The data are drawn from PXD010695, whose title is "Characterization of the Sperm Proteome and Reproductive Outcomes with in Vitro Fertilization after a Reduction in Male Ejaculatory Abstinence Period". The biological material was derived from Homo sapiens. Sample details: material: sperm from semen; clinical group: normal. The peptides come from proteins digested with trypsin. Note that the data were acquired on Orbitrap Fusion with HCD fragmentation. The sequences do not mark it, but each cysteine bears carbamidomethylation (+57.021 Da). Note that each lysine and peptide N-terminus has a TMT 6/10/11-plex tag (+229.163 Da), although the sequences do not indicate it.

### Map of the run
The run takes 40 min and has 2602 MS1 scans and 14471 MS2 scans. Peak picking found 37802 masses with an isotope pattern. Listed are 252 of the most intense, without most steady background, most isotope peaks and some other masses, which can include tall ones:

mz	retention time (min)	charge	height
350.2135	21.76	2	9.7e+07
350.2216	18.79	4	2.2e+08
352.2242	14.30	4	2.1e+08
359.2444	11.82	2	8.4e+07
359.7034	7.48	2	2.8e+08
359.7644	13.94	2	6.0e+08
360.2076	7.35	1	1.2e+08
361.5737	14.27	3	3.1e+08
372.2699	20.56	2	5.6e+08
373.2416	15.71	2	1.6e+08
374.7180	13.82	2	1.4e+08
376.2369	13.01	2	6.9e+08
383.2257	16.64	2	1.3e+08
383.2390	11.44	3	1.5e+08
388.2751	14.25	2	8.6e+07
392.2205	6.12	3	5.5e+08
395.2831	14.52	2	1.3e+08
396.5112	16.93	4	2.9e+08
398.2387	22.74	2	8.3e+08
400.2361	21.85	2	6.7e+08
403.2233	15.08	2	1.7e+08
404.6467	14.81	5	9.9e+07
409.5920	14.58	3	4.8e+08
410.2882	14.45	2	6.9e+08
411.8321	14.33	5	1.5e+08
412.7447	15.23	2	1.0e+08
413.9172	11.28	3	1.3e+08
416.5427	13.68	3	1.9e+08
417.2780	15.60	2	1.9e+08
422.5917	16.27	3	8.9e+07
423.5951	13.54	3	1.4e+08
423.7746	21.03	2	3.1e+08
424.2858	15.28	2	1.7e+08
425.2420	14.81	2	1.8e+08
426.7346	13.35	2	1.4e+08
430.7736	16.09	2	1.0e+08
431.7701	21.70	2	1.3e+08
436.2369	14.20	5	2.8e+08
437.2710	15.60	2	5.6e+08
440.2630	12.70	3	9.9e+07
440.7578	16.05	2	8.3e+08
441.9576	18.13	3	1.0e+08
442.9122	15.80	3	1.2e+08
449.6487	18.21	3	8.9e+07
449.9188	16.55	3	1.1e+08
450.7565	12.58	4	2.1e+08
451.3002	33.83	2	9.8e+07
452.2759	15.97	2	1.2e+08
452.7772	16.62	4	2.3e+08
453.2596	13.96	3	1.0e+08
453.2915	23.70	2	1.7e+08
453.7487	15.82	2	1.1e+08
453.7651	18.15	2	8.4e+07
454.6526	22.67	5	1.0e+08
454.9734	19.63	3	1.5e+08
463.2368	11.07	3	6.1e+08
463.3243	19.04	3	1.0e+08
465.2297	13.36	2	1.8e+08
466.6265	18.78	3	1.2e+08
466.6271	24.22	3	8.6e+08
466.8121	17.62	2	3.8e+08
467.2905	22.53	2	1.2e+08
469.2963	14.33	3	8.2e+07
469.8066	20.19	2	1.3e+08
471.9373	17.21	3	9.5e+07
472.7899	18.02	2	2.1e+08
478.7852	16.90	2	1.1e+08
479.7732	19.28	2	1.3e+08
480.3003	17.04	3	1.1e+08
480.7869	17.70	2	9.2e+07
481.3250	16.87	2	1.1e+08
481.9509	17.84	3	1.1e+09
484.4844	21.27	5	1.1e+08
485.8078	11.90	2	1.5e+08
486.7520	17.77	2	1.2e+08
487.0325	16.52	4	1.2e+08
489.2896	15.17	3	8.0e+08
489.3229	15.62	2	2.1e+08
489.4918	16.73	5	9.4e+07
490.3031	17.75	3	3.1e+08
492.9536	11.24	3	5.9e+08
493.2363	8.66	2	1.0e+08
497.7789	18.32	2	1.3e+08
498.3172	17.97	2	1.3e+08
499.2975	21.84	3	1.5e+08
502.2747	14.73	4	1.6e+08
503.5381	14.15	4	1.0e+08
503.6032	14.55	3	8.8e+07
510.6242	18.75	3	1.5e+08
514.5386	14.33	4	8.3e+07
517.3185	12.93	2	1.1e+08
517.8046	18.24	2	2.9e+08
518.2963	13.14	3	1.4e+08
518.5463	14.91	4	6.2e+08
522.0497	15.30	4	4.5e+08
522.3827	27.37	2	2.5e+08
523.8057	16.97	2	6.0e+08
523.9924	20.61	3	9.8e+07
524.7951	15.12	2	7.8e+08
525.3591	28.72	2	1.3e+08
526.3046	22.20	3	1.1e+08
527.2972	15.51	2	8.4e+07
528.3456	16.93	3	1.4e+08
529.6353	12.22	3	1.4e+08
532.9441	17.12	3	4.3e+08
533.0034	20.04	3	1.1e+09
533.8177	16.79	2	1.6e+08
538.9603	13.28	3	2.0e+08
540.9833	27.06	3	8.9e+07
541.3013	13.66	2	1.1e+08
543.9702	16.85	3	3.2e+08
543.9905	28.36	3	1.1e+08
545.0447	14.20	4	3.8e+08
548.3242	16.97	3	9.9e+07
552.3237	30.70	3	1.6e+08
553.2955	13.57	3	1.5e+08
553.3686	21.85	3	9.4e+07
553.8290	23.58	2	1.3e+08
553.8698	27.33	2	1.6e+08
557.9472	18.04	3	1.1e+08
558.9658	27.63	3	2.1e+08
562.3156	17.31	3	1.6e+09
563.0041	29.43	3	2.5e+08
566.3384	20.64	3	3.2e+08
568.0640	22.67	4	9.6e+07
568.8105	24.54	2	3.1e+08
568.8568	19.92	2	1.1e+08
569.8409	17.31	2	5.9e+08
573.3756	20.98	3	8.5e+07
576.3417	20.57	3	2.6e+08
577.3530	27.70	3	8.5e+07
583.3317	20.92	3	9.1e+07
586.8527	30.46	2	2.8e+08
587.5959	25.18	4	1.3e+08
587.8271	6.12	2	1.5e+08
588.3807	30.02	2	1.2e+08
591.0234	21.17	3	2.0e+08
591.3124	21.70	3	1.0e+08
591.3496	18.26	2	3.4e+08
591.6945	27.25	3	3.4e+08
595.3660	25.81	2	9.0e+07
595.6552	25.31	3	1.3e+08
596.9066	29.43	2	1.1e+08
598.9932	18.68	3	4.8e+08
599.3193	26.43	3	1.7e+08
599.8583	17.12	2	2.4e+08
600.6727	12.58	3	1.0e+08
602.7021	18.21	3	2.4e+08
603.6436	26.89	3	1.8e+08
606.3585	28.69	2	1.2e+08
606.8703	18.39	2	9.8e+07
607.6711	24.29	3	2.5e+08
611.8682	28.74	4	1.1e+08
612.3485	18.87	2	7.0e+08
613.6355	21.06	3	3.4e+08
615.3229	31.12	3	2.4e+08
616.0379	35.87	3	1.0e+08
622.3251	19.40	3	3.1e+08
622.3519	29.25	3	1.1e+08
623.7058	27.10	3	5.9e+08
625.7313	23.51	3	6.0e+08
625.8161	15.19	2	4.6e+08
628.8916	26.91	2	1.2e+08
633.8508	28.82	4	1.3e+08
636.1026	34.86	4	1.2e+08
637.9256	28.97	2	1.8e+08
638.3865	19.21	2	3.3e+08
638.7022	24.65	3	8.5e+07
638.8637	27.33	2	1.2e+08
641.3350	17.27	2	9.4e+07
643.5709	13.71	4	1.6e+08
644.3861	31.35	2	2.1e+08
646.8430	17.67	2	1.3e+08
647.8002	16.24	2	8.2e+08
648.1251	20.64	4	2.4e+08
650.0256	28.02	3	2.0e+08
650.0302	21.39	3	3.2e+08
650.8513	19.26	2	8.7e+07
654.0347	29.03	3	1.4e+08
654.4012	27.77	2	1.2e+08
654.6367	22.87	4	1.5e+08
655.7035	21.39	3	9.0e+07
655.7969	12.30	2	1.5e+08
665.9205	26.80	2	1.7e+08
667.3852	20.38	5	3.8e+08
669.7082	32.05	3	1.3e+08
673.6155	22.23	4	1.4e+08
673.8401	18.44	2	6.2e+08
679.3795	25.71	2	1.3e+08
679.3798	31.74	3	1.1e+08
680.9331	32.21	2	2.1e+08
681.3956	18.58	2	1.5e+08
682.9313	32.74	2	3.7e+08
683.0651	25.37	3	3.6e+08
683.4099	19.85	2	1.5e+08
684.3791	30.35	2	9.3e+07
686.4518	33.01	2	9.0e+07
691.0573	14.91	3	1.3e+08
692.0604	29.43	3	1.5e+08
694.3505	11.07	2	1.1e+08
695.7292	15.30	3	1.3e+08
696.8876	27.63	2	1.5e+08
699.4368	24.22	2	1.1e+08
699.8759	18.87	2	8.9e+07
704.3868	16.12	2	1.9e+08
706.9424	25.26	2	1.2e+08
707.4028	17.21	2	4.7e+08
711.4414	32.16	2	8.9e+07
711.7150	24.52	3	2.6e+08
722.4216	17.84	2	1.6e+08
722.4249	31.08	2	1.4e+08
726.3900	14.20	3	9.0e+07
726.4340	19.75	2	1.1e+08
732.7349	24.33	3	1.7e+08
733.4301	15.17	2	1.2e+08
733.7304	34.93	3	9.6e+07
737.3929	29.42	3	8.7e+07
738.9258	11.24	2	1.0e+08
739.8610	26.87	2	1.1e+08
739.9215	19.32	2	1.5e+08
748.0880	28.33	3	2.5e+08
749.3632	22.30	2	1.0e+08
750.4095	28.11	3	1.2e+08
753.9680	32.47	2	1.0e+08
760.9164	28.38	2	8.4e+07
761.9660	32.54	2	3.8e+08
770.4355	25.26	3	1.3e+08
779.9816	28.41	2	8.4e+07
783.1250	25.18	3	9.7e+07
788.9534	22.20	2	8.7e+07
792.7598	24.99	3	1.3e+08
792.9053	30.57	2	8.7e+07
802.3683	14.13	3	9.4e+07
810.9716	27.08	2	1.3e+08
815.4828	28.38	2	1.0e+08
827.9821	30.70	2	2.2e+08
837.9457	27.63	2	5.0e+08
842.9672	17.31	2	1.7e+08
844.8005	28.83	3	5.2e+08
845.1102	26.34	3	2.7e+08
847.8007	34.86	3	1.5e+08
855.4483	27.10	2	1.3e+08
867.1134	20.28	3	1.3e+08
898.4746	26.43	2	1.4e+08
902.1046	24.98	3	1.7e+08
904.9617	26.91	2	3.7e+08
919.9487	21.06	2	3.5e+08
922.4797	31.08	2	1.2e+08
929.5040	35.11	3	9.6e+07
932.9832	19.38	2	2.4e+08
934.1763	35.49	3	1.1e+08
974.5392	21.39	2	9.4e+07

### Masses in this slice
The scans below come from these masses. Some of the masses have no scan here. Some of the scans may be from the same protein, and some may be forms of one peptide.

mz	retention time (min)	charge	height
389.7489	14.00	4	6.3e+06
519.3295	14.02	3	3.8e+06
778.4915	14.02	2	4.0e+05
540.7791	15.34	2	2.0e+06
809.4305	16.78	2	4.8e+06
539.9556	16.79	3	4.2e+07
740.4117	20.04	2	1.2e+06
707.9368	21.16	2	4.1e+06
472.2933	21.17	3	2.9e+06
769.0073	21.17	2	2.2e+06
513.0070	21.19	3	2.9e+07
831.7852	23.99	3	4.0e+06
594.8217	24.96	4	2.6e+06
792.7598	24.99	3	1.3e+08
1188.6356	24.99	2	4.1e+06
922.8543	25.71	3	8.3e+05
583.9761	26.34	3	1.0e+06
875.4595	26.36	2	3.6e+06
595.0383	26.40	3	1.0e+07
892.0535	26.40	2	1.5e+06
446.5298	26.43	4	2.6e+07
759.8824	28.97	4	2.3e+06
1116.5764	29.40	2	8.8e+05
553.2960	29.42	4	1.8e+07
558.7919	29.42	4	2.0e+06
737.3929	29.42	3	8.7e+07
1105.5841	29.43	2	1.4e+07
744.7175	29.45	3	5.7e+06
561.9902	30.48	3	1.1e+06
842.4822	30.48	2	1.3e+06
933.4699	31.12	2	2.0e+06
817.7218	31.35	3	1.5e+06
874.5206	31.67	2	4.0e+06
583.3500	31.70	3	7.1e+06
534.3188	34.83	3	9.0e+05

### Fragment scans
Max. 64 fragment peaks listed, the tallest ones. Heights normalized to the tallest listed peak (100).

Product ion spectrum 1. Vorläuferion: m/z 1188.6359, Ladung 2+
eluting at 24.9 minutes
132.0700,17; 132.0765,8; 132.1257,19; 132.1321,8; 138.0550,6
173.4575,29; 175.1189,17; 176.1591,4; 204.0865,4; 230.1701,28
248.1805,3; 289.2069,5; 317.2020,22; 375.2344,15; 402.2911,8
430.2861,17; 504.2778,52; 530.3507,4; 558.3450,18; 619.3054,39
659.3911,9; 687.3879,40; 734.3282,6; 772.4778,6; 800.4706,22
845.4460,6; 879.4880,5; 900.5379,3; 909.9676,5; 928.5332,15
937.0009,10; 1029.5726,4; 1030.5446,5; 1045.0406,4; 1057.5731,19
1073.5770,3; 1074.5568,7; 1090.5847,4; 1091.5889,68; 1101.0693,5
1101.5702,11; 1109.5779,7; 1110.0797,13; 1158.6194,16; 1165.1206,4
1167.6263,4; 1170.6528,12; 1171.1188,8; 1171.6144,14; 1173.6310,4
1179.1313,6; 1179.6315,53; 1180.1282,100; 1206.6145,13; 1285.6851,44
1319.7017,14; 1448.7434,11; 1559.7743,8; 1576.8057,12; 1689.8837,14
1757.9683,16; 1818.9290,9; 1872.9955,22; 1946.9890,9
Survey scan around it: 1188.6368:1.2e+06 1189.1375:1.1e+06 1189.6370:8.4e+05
Putative IDs: {"SIQEIQELDKDDESLR": "99%"}
Labelled peaks:
175.1189  y1
230.1701  whole tag
289.2069  a1
317.2020  b1
375.2344  y3
402.2911  a2
430.2861  b2
504.2778  y4
530.3507  a3
558.3450  b3
619.3054  y5
659.3911  a4
687.3879  b4
734.3282  y6
772.4778  a5
800.4706  b5
845.4460  y12++
879.4880  b11++
900.5379  a6
909.9676  y13++
928.5332  b6
937.0009  b12++
1029.5726  a7
1030.5446  y15++
1045.0406  b14++
1057.5731  b7
1073.5770  y7-H2O
1074.5568  y7-NH3
1091.5889  y7
1170.6528  b8
1179.6315  p-H2O++
1180.1282  p-NH3++
1206.6145  y8
1285.6851  b9
1319.7017  y9
1448.7434  y10
1559.7743  y11-NH3
1576.8057  y11
1689.8837  y12
1757.9683  b11
1818.9290  y13
1872.9955  b12
1946.9890  y14

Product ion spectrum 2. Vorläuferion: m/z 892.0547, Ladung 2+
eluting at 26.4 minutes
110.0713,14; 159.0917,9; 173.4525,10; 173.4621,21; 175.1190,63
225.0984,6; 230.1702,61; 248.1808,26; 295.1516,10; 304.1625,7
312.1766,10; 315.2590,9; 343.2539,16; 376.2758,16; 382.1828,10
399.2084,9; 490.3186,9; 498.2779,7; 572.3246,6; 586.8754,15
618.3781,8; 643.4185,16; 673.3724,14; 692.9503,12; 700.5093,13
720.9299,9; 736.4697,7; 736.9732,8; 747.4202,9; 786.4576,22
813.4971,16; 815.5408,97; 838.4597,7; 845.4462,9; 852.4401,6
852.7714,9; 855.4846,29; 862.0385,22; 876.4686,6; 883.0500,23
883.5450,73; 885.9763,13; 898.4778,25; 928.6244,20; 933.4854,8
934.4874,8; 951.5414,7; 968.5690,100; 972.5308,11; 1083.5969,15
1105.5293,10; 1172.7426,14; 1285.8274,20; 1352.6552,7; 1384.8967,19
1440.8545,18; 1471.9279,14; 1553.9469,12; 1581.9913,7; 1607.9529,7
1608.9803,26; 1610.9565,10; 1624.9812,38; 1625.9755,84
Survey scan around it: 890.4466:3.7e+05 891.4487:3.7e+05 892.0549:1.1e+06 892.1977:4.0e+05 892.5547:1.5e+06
Putative IDs: {"LKDLPFIVSHR": "99%"}
Labelled peaks:
110.0713  imm H
175.1190  y1
225.0984  internal SH
230.1702  whole tag
295.1516  y2-NH3
312.1766  y2
315.2590  a1
343.2539  b1
382.1828  y3-NH3
399.2084  y3
498.2779  y4
586.8754  b6++
643.4185  b7++
692.9503  b8++
700.5093  b2
720.9299  y10++
736.4697  b9++
736.9732  b9++ isotope
815.5408  b3
838.4597  y7-NH3
855.4846  y7
883.0500  p-H2O++
883.5450  p-NH3++
928.6244  b4
951.5414  y8-NH3
968.5690  y8
1083.5969  y9
1172.7426  b6
1285.8274  b7
1384.8967  b8
1440.8545  y10
1471.9279  b9
1608.9803  b10

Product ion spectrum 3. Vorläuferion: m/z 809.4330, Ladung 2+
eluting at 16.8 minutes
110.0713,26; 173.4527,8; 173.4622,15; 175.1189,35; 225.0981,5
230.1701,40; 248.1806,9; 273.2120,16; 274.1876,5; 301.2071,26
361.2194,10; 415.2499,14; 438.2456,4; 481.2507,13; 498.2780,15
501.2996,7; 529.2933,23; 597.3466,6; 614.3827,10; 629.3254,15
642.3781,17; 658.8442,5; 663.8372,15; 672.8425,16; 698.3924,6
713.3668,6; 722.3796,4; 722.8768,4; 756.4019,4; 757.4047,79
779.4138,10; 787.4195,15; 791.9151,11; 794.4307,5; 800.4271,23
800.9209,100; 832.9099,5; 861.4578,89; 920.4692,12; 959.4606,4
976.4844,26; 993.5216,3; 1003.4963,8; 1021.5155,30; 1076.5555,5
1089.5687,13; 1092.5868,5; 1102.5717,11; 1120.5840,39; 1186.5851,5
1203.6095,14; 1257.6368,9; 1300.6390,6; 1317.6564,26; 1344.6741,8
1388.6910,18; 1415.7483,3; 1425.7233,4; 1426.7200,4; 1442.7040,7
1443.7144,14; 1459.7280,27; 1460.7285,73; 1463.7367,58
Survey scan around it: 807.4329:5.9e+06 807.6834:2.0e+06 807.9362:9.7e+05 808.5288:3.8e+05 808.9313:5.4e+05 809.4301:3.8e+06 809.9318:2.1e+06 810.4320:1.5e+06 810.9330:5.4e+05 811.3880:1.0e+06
Putative IDs: {"ANNIDYTVHSVR": "99%"}
Labelled peaks:
110.0713  imm H
175.1189  y1
225.0981  internal HS
230.1701  whole tag
273.2120  a1
274.1876  y2
301.2071  b1
361.2194  y3
415.2499  b2
481.2507  y4-NH3
498.2780  y4
501.2996  a3
529.2933  b3
597.3466  y5
614.3827  a4
629.3254  b9++
642.3781  b4
663.8372  b10-H2O++
672.8425  b10++
698.3924  y6
713.3668  b11-H2O++
722.3796  b11++
722.8768  b11++ isotope
757.4047  b5
800.4271  p-H2O++
800.9209  p-NH3++
861.4578  y7
920.4692  b6
959.4606  y8-NH3
976.4844  y8
993.5216  a7
1003.4963  b7-H2O
1021.5155  b7
1089.5687  y9
1092.5868  a8
1102.5717  b8-H2O
1120.5840  b8
1186.5851  y10-NH3
1203.6095  y10
1257.6368  b9
1300.6390  y11-NH3
1317.6564  y11
1344.6741  b10
1425.7233  b11-H2O
1426.7200  b11-NH3

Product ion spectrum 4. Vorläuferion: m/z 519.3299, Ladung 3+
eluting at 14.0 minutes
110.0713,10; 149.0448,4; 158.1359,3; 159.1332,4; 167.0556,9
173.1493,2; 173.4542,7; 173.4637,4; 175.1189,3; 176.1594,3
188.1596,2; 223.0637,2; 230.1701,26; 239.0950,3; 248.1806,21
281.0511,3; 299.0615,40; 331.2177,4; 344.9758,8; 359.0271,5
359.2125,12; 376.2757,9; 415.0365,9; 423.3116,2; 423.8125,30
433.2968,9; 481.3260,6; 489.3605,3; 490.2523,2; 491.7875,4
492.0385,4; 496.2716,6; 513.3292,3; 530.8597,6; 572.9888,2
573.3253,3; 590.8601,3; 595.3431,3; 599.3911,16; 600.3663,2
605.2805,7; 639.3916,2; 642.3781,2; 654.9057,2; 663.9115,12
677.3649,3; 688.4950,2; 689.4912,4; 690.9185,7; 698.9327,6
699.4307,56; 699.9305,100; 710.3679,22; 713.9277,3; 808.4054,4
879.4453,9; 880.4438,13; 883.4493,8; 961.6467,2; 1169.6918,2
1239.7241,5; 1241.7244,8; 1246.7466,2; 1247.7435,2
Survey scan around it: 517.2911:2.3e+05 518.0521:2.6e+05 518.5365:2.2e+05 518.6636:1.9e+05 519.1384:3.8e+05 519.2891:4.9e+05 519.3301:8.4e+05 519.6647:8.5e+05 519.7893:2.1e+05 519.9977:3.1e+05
Putative IDs: {"EHVDKLK": "99%"}
Labelled peaks:
110.0713  imm H
230.1701  whole tag
331.2177  a1
359.2125  b1
376.2757  y1
423.8125  y3++
481.3260  y4++
489.3605  y2
496.2716  b2
513.3292  p-H2O+++
530.8597  y5++
590.8601  b6++
595.3431  b3
599.3911  y6++
710.3679  b4
961.6467  y4

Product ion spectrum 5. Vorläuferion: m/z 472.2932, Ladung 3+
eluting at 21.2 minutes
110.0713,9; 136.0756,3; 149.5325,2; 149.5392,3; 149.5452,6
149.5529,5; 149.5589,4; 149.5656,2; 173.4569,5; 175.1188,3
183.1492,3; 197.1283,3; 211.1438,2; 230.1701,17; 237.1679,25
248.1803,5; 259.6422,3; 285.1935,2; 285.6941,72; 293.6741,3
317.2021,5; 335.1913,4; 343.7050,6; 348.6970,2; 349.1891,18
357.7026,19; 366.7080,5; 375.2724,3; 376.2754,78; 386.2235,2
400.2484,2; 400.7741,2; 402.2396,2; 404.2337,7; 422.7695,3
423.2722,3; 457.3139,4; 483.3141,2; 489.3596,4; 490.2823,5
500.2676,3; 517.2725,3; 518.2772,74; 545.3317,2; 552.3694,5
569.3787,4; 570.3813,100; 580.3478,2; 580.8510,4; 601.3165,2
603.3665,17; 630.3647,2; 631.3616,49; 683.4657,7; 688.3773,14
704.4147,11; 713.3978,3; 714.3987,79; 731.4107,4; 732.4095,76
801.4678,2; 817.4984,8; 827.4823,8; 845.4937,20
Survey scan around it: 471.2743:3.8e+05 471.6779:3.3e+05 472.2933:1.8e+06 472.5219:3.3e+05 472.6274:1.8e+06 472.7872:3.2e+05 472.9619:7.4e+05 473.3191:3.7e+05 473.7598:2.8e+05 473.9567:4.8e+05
Putative IDs: {"SSNLTLPPK": "99%"}
Labelled peaks:
183.1492  internal LP-CO
211.1438  internal LP
230.1701  whole tag
237.1679  y2++
285.6941  y3++
317.2021  b1
376.2754  y1
386.2235  b2-H2O
404.2337  b2
490.2823  a3
500.2676  b3-H2O
518.2772  b3
552.3694  y3-H2O
570.3813  y3
603.3665  a4
631.3616  b4
683.4657  y4
704.4147  a5
714.3987  b5-H2O
732.4095  b5
817.4984  a6
827.4823  b6-H2O
845.4937  b6

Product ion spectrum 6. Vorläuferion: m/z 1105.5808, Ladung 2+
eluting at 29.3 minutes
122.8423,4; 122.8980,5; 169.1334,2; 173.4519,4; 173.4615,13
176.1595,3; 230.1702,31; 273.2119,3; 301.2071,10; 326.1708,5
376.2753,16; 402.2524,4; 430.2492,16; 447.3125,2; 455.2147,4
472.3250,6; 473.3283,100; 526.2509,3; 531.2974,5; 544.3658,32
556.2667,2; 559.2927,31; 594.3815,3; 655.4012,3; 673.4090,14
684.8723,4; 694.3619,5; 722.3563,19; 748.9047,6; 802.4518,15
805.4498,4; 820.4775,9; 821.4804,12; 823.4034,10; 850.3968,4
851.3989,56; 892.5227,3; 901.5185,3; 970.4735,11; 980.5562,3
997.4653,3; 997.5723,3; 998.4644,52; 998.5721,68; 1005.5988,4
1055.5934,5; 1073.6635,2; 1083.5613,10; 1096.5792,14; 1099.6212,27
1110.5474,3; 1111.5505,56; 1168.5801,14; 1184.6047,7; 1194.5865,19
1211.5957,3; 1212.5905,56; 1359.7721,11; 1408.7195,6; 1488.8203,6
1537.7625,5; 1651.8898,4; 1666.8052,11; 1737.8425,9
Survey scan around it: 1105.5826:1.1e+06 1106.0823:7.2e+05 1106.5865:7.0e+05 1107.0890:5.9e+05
Putative IDs: {"AEEYEFLTPVEEAPK": "99%"}
Labelled peaks:
230.1702  whole tag
273.2119  a1
301.2071  b1
326.1708  internal PVE
376.2753  y1
402.2524  a2
430.2492  b2
455.2147  internal PVEE
473.3283  y2
526.2509  internal PVEEA
531.2974  a3
544.3658  y3
559.2927  b3
655.4012  y4-H2O
673.4090  y4
694.3619  a4
722.3563  b4
802.4518  y5
823.4034  a5
851.3989  b5
901.5185  y6
970.4735  a6
980.5562  y7-H2O
998.4644  b6
998.5721  y7
1083.5613  a7
1096.5792  p-H2O++
1099.6212  y8
1111.5505  b7
1184.6047  a8
1194.5865  b8-H2O
1212.5905  b8
1359.7721  y10
1408.7195  b10
1488.8203  y11
1537.7625  b11
1651.8898  y12
1666.8052  b12
1737.8425  b13

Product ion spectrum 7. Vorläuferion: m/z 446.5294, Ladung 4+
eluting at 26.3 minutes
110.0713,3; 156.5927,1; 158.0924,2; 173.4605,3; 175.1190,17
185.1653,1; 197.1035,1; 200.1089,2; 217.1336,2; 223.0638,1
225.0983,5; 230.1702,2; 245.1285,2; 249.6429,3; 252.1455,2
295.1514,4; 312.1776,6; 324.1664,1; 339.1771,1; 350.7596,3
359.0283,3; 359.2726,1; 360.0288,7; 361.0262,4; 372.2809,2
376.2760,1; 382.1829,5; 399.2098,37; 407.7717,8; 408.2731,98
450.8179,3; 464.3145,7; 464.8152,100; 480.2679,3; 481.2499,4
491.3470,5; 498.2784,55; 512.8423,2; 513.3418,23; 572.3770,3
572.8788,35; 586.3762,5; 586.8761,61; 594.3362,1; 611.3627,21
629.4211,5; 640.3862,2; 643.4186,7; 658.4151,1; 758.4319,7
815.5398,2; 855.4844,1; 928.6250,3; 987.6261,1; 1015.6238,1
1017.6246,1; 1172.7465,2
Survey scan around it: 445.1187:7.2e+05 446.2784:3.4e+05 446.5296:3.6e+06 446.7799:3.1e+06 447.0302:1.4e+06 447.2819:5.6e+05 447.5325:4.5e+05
Same neutral mass as scan 2, at another charge and at about the same time. The peaks in common include that scan's b6, b6++, b7++, y1, y2, y3, y4 and y7.
Putative IDs: {"LKDLPFIVSHR": "99%"}
Labelled peaks:
110.0713  imm H
156.5927  y2++
158.0924  y1-NH3
175.1190  y1
197.1035  internal SH-CO
200.1089  y3++
217.1336  internal PF-CO
225.0983  internal SH
230.1702  whole tag
245.1285  internal PF
249.6429  y4++
295.1514  y2-NH3
312.1776  y2
324.1664  internal VSH
350.7596  b2++
382.1829  y3-NH3
399.2098  y3
408.2731  b3++
464.8152  b4++
480.2679  y4-H2O
481.2499  y4-NH3
498.2784  y4
513.3418  b5++
586.3762  internal KDL
586.8761  b6++
594.3362  y5-NH3
611.3627  y5
643.4186  b7++
758.4319  y6
815.5398  b3
855.4844  y7
928.6250  b4
1172.7465  b6

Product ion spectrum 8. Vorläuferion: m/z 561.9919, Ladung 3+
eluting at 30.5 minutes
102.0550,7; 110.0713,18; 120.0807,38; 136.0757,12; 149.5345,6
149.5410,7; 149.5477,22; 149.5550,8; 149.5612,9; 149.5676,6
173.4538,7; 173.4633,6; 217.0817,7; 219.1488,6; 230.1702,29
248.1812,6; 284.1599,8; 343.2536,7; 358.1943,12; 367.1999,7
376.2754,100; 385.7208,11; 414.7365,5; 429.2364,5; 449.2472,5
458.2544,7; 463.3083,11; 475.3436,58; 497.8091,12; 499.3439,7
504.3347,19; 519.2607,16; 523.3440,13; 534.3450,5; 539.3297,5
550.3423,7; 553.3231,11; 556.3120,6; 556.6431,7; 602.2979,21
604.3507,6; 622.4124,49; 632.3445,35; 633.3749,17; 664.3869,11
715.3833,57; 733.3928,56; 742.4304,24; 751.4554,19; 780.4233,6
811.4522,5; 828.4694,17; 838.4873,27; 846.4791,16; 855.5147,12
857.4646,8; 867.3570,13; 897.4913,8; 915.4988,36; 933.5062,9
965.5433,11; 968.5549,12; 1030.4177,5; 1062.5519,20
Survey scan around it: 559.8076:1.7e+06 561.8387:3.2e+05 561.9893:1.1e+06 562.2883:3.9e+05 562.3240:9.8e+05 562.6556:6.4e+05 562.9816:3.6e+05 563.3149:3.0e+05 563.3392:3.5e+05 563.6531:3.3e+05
Putative IDs: {"SDSLTLSEFVK": "99%"}
Labelled peaks:
102.0550  imm E
120.0807  imm F
217.0817  internal SE
230.1702  whole tag
376.2754  y1
475.3436  y2
519.2607  b3
556.3120  p-NH3+++
556.6431  p-NH3+++ isotope
604.3507  a4
622.4124  y3
632.3445  b4
715.3833  b5-H2O
733.3928  b5
751.4554  y4
828.4694  b6-H2O
838.4873  y5
846.4791  b6
915.4988  b7-H2O
933.5062  b7
1062.5519  b8

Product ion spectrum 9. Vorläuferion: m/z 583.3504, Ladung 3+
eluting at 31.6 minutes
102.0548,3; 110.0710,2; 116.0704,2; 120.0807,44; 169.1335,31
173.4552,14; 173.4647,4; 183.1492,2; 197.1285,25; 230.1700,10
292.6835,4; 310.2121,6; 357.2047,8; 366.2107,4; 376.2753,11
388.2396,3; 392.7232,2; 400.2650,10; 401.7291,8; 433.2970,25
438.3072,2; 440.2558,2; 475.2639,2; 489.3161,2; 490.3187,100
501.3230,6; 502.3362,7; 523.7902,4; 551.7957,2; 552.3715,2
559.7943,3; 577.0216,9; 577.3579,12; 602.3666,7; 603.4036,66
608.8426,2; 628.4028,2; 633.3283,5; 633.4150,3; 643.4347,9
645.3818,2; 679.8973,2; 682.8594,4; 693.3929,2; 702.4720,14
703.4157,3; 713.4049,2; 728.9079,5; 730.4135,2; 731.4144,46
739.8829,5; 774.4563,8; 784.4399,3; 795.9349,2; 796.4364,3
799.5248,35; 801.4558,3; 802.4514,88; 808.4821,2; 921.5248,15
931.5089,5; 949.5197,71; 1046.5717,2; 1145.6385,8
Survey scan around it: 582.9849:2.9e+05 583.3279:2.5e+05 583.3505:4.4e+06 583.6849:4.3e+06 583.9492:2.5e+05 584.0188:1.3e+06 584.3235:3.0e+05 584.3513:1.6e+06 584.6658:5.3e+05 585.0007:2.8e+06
Putative IDs: {"GTLTEAFPVLGGK": "99%"}
Labelled peaks:
102.0548  imm E
120.0807  imm F
169.1335  internal PV-CO
197.1285  internal PV
230.1700  whole tag
310.2121  internal PVL
376.2753  y1
388.2396  b2
400.2650  y6++
433.2970  y2
490.3187  y3
501.3230  b3
602.3666  b4
603.4036  y4
702.4720  y5
703.4157  a5
713.4049  b5-H2O
731.4144  b5
774.4563  a6
784.4399  b6-H2O
799.5248  y6
802.4514  b6
921.5248  a7
931.5089  b7-H2O
949.5197  b7
1046.5717  b8
1145.6385  b9

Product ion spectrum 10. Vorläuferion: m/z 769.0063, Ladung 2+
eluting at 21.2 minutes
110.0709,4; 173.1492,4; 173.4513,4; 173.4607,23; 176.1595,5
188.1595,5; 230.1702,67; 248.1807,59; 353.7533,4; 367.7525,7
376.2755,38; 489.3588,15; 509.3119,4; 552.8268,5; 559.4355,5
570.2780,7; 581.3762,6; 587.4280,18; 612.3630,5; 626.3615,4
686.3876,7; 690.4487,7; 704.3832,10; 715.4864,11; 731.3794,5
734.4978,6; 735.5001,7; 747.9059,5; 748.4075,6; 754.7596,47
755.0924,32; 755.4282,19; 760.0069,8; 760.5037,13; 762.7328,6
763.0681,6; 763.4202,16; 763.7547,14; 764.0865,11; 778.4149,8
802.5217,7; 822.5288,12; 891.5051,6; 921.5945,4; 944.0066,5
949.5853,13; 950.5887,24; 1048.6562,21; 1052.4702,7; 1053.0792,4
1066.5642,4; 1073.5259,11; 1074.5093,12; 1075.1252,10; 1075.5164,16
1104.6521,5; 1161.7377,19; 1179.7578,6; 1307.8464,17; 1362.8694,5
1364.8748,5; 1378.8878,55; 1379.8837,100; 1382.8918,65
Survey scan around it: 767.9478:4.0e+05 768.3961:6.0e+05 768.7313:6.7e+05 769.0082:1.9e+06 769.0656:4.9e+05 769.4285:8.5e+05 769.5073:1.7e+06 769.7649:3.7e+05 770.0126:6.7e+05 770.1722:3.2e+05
Putative IDs: {"KQSFVLK": "99%"}
Labelled peaks:
230.1702  whole tag
376.2755  y1
489.3588  y2
559.4355  a1
581.3762  b6++
587.4280  b1
715.4864  b2
735.5001  y4
760.0069  p-H2O++
760.5037  p-H2O++ isotope
802.5217  b3
822.5288  y5
921.5945  a4
949.5853  b4
950.5887  y6
1048.6562  b5
1161.7377  b6

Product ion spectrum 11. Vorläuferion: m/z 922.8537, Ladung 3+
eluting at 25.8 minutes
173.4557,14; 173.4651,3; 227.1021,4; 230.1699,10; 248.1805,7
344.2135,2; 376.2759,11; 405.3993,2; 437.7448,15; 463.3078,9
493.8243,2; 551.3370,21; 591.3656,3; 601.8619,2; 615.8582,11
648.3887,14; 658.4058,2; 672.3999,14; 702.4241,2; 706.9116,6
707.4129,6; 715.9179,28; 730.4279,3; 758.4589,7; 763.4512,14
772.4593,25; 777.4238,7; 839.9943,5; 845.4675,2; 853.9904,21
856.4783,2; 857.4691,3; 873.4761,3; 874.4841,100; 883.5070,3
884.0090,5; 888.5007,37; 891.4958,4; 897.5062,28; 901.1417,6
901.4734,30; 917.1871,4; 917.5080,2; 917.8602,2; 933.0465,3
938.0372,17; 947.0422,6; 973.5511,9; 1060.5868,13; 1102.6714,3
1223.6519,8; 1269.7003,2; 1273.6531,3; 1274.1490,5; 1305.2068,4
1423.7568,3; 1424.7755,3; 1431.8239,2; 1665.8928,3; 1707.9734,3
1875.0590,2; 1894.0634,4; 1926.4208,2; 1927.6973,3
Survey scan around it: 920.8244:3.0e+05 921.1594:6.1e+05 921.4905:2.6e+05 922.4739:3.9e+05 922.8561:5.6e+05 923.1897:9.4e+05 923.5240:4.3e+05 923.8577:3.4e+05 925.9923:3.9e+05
Putative IDs: {"NSVKVDELSLYSVPEGQSK": "99%"}
Labelled peaks:
227.1021  internal PE
230.1699  whole tag
344.2135  b1
376.2759  y1
437.7448  y6++
463.3078  y2
493.8243  b5++
551.3370  b6++
591.3656  y3
615.8582  b7++
648.3887  y4
672.3999  b8++
706.9116  b9-H2O++
707.4129  b9-H2O++ isotope
715.9179  b9++
763.4512  b10-H2O++
772.4593  b10++
777.4238  y5
853.9904  b11++
856.4783  y6-H2O
874.4841  y6
888.5007  b12-H2O++
897.5062  b12++
917.1871  p-NH3+++
938.0372  b13-H2O++
947.0422  b13++
973.5511  y7
1060.5868  y8
1223.6519  y9
1423.7568  y11
1665.8928  y13
1875.0590  b13-H2O

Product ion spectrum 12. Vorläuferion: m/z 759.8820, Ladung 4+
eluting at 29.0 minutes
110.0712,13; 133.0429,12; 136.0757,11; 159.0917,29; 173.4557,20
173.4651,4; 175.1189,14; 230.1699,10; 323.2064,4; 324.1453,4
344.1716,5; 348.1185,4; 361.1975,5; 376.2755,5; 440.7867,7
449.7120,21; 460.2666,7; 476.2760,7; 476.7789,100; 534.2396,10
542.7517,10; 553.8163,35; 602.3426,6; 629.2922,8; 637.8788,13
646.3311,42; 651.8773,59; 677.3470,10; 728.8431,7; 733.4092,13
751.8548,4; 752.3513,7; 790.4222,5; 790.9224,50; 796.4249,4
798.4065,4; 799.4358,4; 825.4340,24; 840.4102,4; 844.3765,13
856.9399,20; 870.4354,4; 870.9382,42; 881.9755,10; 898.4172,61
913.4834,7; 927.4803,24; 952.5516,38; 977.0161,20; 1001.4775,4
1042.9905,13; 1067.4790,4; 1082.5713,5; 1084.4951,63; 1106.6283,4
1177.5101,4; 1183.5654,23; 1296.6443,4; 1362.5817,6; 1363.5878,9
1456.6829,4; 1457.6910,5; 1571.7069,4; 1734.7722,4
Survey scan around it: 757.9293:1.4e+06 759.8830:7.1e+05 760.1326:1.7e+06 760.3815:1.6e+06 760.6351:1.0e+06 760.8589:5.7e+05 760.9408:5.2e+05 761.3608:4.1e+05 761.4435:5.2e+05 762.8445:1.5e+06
Putative IDs: {"KYSDPGPVYDCLVWHDGEVWR": "99%"}
Labelled peaks:
110.0712  imm H
133.0429  imm C(cam)
136.0757  imm Y
159.0917  imm W
175.1189  y1
230.1699  whole tag
324.1453  internal WH
344.1716  y2-NH3
361.1975  y2
449.7120  y7++
460.2666  y3
476.7789  b4++
534.2396  y8-NH3++
542.7517  y8++
553.8163  b6++
602.3426  b7++
629.2922  internal PGPVYD
646.3311  y5
651.8773  b8++
728.8431  y11++
733.4092  b9++
790.9224  b10++
870.9382  b11++
898.4172  y7
927.4803  b12++
952.5516  b4
977.0161  b13++
1042.9905  y17++
1067.4790  y8-NH3
1084.4951  y8
1106.6283  b6
1183.5654  y9
1296.6443  y10
1456.6829  y11
1457.6910  y11 isotope
1571.7069  y12
1734.7722  y13

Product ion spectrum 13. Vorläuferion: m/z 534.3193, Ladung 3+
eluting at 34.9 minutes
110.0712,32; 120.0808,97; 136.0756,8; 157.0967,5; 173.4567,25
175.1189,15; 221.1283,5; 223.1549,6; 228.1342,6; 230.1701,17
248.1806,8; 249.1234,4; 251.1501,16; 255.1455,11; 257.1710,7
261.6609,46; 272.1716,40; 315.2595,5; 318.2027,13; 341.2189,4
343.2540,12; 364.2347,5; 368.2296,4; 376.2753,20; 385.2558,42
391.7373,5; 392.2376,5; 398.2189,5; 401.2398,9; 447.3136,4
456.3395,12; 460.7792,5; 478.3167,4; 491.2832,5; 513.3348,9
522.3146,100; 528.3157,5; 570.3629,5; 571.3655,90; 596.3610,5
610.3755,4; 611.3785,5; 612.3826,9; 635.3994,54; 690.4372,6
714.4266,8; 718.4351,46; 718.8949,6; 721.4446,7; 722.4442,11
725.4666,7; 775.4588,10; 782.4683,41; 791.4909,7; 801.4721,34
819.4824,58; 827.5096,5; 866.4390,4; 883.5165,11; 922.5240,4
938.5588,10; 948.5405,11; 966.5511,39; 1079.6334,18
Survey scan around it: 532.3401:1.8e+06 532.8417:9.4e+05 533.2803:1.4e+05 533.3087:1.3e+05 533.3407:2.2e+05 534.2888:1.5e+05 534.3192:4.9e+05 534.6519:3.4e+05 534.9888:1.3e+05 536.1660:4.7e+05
Putative IDs: {"LLDFTFLHLPR": "99%"}
Labelled peaks:
110.0712  imm H
120.0808  imm F
175.1189  y1
221.1283  internal FT-CO
223.1549  internal LH-CO
230.1701  whole tag
249.1234  internal FT
251.1501  internal LH
255.1455  y2-NH3
261.6609  y4++
272.1716  y2
315.2595  a1
318.2027  y5++
343.2540  b1
364.2347  internal LHL
368.2296  y3-NH3
385.2558  y3
391.7373  y6++
392.2376  y6++ isotope
398.2189  internal FLH
456.3395  b2
522.3146  y4
528.3157  p-H2O+++
571.3655  b3
635.3994  y5
690.4372  a4
718.4351  b4
782.4683  y6
791.4909  a5
801.4721  b5-H2O
819.4824  b5
883.5165  y7
938.5588  a6
948.5405  b6-H2O
966.5511  b6
1079.6334  b7

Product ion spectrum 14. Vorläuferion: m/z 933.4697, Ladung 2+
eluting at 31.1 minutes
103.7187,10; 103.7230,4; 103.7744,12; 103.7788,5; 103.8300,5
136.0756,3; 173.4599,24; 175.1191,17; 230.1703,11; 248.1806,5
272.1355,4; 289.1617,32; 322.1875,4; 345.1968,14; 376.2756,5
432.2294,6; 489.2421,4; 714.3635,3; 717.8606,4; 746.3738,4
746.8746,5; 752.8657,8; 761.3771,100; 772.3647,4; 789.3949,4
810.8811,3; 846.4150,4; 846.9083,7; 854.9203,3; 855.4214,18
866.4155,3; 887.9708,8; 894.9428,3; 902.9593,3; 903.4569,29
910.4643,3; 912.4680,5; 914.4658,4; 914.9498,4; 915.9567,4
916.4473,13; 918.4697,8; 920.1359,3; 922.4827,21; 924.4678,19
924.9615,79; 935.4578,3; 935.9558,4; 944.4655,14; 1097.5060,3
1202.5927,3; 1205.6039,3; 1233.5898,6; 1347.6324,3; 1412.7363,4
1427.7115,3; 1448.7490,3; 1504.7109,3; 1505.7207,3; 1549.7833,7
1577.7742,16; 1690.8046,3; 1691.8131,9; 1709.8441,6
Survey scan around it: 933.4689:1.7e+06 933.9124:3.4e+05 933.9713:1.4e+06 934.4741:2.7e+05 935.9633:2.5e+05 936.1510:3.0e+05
Putative IDs: none found

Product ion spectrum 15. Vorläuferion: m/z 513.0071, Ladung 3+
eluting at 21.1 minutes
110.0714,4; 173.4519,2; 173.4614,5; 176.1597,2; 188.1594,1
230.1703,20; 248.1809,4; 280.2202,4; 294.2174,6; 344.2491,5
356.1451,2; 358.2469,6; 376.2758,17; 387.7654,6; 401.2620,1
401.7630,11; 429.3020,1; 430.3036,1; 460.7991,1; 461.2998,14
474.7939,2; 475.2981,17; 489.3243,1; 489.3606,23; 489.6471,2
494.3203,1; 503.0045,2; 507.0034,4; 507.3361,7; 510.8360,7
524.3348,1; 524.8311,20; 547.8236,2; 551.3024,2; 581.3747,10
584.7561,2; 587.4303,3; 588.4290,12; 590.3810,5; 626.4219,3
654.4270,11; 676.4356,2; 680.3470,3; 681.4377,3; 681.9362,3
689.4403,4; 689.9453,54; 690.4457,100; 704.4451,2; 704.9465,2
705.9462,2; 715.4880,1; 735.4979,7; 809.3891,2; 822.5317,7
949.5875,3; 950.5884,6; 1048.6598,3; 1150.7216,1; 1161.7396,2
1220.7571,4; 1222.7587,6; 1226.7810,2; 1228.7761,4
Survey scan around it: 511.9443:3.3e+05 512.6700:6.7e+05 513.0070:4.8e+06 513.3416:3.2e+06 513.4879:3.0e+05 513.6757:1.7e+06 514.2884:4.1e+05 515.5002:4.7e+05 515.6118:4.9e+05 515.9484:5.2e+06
The same neutral mass as scan 10, in a different charge state and at about the same time. The peaks in common include scan 10's b5, b6, b6++, y1, y2, y4, y5 and y6.
Putative IDs: {"KQSFVLK": "99%"}
Labelled peaks:
230.1703  whole tag
294.2174  b1++
358.2469  b2++
376.2758  y1
401.7630  b3++
475.2981  b4++
489.3606  y2
507.0034  p-H2O+++
507.3361  p-NH3+++
524.8311  b5++
581.3747  b6++
587.4303  b1
588.4290  y3
715.4880  b2
735.4979  y4
822.5317  y5
949.5875  b4
950.5884  y6
1048.6598  b5
1161.7396  b6

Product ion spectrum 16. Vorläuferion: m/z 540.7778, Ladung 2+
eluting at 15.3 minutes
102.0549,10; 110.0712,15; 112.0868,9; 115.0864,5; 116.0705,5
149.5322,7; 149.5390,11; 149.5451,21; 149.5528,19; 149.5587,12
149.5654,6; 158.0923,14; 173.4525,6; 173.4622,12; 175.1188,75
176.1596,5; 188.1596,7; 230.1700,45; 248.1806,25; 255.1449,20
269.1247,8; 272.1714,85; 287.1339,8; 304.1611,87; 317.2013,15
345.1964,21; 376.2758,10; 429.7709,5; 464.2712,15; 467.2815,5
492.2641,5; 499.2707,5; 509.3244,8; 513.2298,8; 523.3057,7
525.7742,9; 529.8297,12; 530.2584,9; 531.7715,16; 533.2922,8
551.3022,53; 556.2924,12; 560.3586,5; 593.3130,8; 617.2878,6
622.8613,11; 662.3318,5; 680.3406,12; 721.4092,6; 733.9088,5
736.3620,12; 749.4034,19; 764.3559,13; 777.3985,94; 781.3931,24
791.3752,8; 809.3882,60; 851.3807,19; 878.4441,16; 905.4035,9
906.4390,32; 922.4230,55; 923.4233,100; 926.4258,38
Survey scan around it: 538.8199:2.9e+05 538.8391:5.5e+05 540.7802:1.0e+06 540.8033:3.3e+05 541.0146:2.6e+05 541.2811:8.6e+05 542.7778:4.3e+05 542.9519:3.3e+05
Putative IDs: {"SFSPEER": "70%"}
Labelled peaks:
102.0549  imm E
112.0868  imm R-NH3
158.0923  y1-NH3
175.1188  y1
230.1700  whole tag
287.1339  y2-NH3
304.1611  y2
317.2013  b1
464.2712  b2
513.2298  y4-NH3
523.3057  a3
530.2584  y4
531.7715  p-H2O++
533.2922  b3-H2O
551.3022  b3
617.2878  y5
749.4034  a5
764.3559  y6
777.3985  b5
878.4441  a6
906.4390  b6

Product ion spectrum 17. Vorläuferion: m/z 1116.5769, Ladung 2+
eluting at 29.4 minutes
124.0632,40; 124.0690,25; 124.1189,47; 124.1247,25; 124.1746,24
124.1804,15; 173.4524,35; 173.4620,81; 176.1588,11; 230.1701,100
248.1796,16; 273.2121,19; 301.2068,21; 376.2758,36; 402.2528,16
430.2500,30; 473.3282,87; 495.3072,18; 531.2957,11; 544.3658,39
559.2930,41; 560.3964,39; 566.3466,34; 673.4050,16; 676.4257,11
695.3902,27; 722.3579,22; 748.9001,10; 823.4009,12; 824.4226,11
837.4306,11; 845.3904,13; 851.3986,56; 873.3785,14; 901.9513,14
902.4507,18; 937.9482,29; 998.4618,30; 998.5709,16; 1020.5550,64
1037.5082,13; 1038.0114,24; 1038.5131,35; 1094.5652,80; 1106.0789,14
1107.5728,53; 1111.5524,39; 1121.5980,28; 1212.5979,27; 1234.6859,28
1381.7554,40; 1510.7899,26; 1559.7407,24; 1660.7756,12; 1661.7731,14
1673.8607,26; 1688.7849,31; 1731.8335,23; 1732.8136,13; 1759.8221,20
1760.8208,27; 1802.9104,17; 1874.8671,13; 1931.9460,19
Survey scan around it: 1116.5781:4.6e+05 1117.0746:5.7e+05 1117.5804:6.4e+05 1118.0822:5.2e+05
Relative to scan 6, this peptide measures about 21.99 Da heavier. Shared peaks include that scan's b5, b6, b7, b8, y1, y2, y3 and y4. Shifted by that mass: scan 6's b11 to 1559.7407, b12 to 1688.7849, b13 to 1759.8221, y7 to 1020.5550, y8 to 1121.5980.
Putative IDs: {"AEEYEFLTPVEEAPK, carrying a sodium ion in place of a proton (+21.982 Da) at an undetermined site": "90%"}
Labelled peaks:
230.1701  whole tag
273.2121  a1
301.2068  b1
376.2758  y1
402.2528  a2
430.2500  b2
473.3282  y2
531.2957  a3
544.3658  y3
559.2930  b3
673.4050  y4
722.3579  b4
823.4009  a5
837.4306  y12++
851.3986  b5
901.9513  y13++
902.4507  y13++ isotope
998.4618  b6
1020.5550  y7
1107.5728  p-H2O++
1111.5524  b7
1121.5980  y8
1212.5979  b8
1234.6859  y9
1381.7554  y10
1510.7899  y11
1559.7407  b11
1673.8607  y12
1688.7849  b12
1731.8335  a13
1759.8221  b13
1760.8208  b13 isotope
1802.9104  y13
1931.9460  y14

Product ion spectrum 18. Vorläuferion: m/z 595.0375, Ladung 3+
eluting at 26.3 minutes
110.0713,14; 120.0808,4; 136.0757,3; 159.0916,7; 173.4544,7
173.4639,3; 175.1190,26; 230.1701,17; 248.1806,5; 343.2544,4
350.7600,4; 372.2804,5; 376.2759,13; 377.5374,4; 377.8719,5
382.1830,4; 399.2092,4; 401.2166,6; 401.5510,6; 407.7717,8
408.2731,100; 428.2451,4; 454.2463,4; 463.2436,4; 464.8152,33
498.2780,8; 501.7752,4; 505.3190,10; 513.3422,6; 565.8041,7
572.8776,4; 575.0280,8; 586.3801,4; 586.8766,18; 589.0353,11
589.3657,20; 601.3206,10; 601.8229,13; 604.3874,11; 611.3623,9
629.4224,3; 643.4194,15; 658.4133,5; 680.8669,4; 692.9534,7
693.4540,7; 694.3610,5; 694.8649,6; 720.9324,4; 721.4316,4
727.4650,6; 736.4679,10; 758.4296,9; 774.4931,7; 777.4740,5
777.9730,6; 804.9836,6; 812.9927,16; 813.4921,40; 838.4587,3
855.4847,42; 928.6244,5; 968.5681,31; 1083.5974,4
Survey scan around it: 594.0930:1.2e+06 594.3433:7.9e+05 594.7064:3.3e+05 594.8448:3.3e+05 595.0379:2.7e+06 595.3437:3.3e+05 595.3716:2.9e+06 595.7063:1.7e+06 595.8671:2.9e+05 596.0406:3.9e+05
The same neutral mass as scan 7, in a different charge state and at about the same time. Shared peaks include scan 7's b6++, b7++, y1, y3, y4, y5, y6 and y7.
Putative IDs: {"LKDLPFIVSHR": "99%"}
Labelled peaks:
110.0713  imm H
120.0808  imm F
175.1190  y1
230.1701  whole tag
343.2544  b1
350.7600  b2++
382.1830  y3-NH3
399.2092  y3
408.2731  b3++
428.2451  y7++
464.8152  b4++
498.2780  y4
513.3422  b5++
586.3801  internal KDL
586.8766  b6++
589.0353  p-H2O+++
589.3657  p-NH3+++
611.3623  y5
643.4194  b7++
692.9534  b8++
693.4540  b8++ isotope
720.9324  y10++
721.4316  y10++ isotope
727.4650  b9-H2O++
736.4679  b9++
758.4296  y6
838.4587  y7-NH3
855.4847  y7
928.6244  b4
968.5681  y8
1083.5974  y9

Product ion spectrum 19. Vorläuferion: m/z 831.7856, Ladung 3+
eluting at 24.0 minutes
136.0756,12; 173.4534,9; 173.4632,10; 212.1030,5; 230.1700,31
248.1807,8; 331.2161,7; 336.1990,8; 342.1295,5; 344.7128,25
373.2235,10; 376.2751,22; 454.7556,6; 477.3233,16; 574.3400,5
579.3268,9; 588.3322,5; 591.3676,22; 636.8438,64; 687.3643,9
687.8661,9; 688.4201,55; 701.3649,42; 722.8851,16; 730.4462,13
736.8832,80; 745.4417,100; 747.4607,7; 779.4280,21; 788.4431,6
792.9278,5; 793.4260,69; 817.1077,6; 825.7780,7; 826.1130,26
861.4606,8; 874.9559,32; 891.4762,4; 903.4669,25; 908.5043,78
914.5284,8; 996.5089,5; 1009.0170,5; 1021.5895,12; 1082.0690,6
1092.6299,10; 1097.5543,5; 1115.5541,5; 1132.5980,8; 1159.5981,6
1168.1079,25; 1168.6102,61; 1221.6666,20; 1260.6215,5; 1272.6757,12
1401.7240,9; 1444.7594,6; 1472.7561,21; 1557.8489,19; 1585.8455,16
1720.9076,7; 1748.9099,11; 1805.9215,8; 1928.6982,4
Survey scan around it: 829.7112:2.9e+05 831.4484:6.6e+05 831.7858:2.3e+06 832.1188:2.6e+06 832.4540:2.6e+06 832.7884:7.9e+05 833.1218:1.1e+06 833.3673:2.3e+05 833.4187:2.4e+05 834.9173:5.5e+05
Putative IDs: {"TFLRPSPEDEAIYGPNTK": "99%"}
Labelled peaks:
136.0756  imm Y
212.1030  internal PN
230.1700  whole tag
331.2161  b1
336.1990  y4-NH3++
342.1295  internal PED
344.7128  y4++
373.2235  y5++
376.2751  y1
454.7556  y6++
477.3233  y2
574.3400  y3-NH3
579.3268  b8++
591.3676  b3
636.8438  b9++
688.4201  y4
701.3649  b10++
730.4462  b4-NH3
736.8832  b11++
745.4417  y5
793.4260  b12++
825.7780  p-H2O+++
826.1130  p-NH3+++
874.9559  b13++
891.4762  y6-NH3
903.4669  b14++
908.5043  y6
914.5284  b6-NH3
1009.0170  b16++
1021.5895  y7
1082.0690  y17++
1092.6299  y8
1221.6666  y9
1272.6757  b9
1401.7240  b10
1444.7594  a11
1472.7561  b11
1557.8489  a12
1585.8455  b12
1720.9076  a13
1748.9099  b13
1805.9215  b14

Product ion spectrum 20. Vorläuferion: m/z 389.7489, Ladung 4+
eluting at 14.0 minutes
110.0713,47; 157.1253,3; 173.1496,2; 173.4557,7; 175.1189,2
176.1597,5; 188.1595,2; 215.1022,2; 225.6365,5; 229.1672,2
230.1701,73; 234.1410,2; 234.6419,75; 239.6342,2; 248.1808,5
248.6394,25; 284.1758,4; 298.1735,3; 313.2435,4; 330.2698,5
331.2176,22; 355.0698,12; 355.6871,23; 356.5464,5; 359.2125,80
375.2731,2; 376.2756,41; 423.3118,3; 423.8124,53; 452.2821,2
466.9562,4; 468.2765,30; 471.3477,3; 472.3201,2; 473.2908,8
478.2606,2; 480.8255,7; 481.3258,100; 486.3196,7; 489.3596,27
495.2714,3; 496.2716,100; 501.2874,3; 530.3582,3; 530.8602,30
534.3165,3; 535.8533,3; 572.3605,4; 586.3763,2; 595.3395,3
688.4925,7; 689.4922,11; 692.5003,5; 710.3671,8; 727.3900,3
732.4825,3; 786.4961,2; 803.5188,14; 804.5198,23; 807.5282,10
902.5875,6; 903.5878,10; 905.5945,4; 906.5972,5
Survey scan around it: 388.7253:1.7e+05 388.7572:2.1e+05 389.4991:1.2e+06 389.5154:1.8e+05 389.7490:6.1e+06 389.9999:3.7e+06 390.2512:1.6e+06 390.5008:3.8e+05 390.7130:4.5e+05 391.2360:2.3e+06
Same neutral mass as scan 4, in a different charge state and at about the same time. The peaks in common include that scan's b2, b3, b4, y1, y2, y3++, y4++ and y5++.
Putative IDs: {"EHVDKLK": "99%"}
Labelled peaks:
110.0713  imm H
215.1022  internal VD
230.1701  whole tag
239.6342  b2-H2O++
248.6394  b2++
298.1735  b3++
331.2176  a1
355.6871  b4++
356.5464  b5+++
359.2125  b1
376.2756  y1
423.8124  y3++
468.2765  a2
471.3477  y2-H2O
472.3201  y4-H2O++
473.2908  internal DK
478.2606  b2-H2O
481.3258  y4++
489.3596  y2
496.2716  b2
530.8602  y5++
534.3165  b5++
572.3605  internal VDK
586.3763  internal DKL
595.3395  b3
710.3671  b4

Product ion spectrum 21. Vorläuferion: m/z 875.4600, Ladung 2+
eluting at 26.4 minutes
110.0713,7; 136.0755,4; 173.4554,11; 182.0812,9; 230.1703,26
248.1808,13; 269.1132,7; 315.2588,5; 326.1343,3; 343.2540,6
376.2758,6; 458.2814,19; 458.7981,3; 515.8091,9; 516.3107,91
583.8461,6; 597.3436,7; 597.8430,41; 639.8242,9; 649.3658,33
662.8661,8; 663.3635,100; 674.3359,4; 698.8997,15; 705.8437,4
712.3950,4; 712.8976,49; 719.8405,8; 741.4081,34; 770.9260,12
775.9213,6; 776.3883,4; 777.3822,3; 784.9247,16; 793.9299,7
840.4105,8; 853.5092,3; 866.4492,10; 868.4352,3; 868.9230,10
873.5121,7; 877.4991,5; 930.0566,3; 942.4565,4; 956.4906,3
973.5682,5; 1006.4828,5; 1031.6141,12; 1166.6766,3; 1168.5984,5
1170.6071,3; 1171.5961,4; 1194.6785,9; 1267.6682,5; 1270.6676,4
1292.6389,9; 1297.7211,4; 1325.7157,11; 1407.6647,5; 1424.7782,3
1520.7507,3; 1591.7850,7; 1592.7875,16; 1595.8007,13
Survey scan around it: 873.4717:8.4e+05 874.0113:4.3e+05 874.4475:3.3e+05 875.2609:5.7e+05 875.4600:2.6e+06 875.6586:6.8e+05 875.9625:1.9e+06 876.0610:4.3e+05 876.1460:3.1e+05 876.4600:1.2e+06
Putative IDs: {"IDKTDYMVGSY": "99%"}
Labelled peaks:
136.0755  imm Y
182.0812  y1
230.1703  whole tag
269.1132  y2
315.2588  a1
326.1343  y3
343.2540  b1
458.2814  b2
516.3107  b5++
597.8430  b6++
663.3635  b7++
712.8976  b8++
741.4081  b9++
775.9213  b10-H2O++
784.9247  b10++
866.4492  p-H2O++
1031.6141  b5
1166.6766  a6
1194.6785  b6
1292.6389  y9
1297.7211  a7
1325.7157  b7
1407.6647  y10
1424.7782  b8

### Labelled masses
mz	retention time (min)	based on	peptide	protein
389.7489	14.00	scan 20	EHVDKLK	DYNC1LI1
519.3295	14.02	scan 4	EHVDKLK	DYNC1LI1
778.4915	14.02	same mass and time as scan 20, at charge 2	EHVDKLK	DYNC1LI1
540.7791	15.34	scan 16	SFSPEER (uncertain)	TJP2, if the peptide is right
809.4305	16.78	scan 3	ANNIDYTVHSVR	TPP2
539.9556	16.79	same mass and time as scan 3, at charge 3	ANNIDYTVHSVR	TPP2
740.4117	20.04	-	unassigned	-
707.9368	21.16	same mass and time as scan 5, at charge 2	SSNLTLPPK	TPP2
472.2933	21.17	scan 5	SSNLTLPPK	TPP2
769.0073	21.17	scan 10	KQSFVLK	ARHGDIA
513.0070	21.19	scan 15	KQSFVLK	ARHGDIA
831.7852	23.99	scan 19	TFLRPSPEDEAIYGPNTK	TJP2
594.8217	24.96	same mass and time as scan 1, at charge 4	SIQEIQELDKDDESLR	ARHGDIA
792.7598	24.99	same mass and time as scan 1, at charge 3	SIQEIQELDKDDESLR	ARHGDIA
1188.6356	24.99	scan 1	SIQEIQELDKDDESLR	ARHGDIA
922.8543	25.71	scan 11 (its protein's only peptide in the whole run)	NSVKVDELSLYSVPEGQSK	APOO (rests on one peptide)
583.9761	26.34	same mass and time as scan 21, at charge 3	IDKTDYMVGSY	ARHGDIA
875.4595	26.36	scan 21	IDKTDYMVGSY	ARHGDIA
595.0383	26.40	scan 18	LKDLPFIVSHR	TPP2
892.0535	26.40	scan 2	LKDLPFIVSHR	TPP2
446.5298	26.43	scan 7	LKDLPFIVSHR	TPP2
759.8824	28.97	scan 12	KYSDPGPVYDCLVWHDGEVWR	TPP2
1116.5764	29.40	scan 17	AEEYEFLTPVEEAPK with a sodium ion in place of a proton (+21.982 Da) (unlocalised)	ARHGDIA
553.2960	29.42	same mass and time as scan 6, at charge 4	AEEYEFLTPVEEAPK	ARHGDIA
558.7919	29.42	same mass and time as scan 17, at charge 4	AEEYEFLTPVEEAPK plus a sodium ion in place of a proton (+21.982 Da), site not determined	ARHGDIA
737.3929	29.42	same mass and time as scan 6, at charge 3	AEEYEFLTPVEEAPK	ARHGDIA
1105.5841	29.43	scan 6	AEEYEFLTPVEEAPK	ARHGDIA
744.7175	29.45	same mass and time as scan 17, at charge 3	AEEYEFLTPVEEAPK and a sodium ion in place of a proton (+21.982 Da), position not fixed by the fragments	ARHGDIA
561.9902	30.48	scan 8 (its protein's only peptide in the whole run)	SDSLTLSEFVK	SAMD15 (rests on one peptide)
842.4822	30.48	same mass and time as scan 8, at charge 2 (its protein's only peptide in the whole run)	SDSLTLSEFVK	SAMD15 (rests on one peptide)
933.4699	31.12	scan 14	unassigned	-
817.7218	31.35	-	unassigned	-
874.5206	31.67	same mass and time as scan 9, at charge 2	GTLTEAFPVLGGK	TPP2
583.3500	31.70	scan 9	GTLTEAFPVLGGK	TPP2
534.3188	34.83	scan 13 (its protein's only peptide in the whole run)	LLDFTFLHLPR	LRRC24 (rests on one peptide)

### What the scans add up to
- Scans 1, 6, 10, 15, 17 and 21: 4 peptides of Rho GDP-dissociation inhibitor 1 (ARHGDIA, P52565). These scans cover residues 34-49, 99-105, 139-149 and 153-167 of its 204 residues.
- Scans 2, 3, 5, 7, 9, 12 and 18: 5 peptides of Tripeptidyl-peptidase 2 (TPP2, P29144). These scans cover residues 187-207, 468-479, 716-728, 903-913 and 936-944 of its 1249 residues.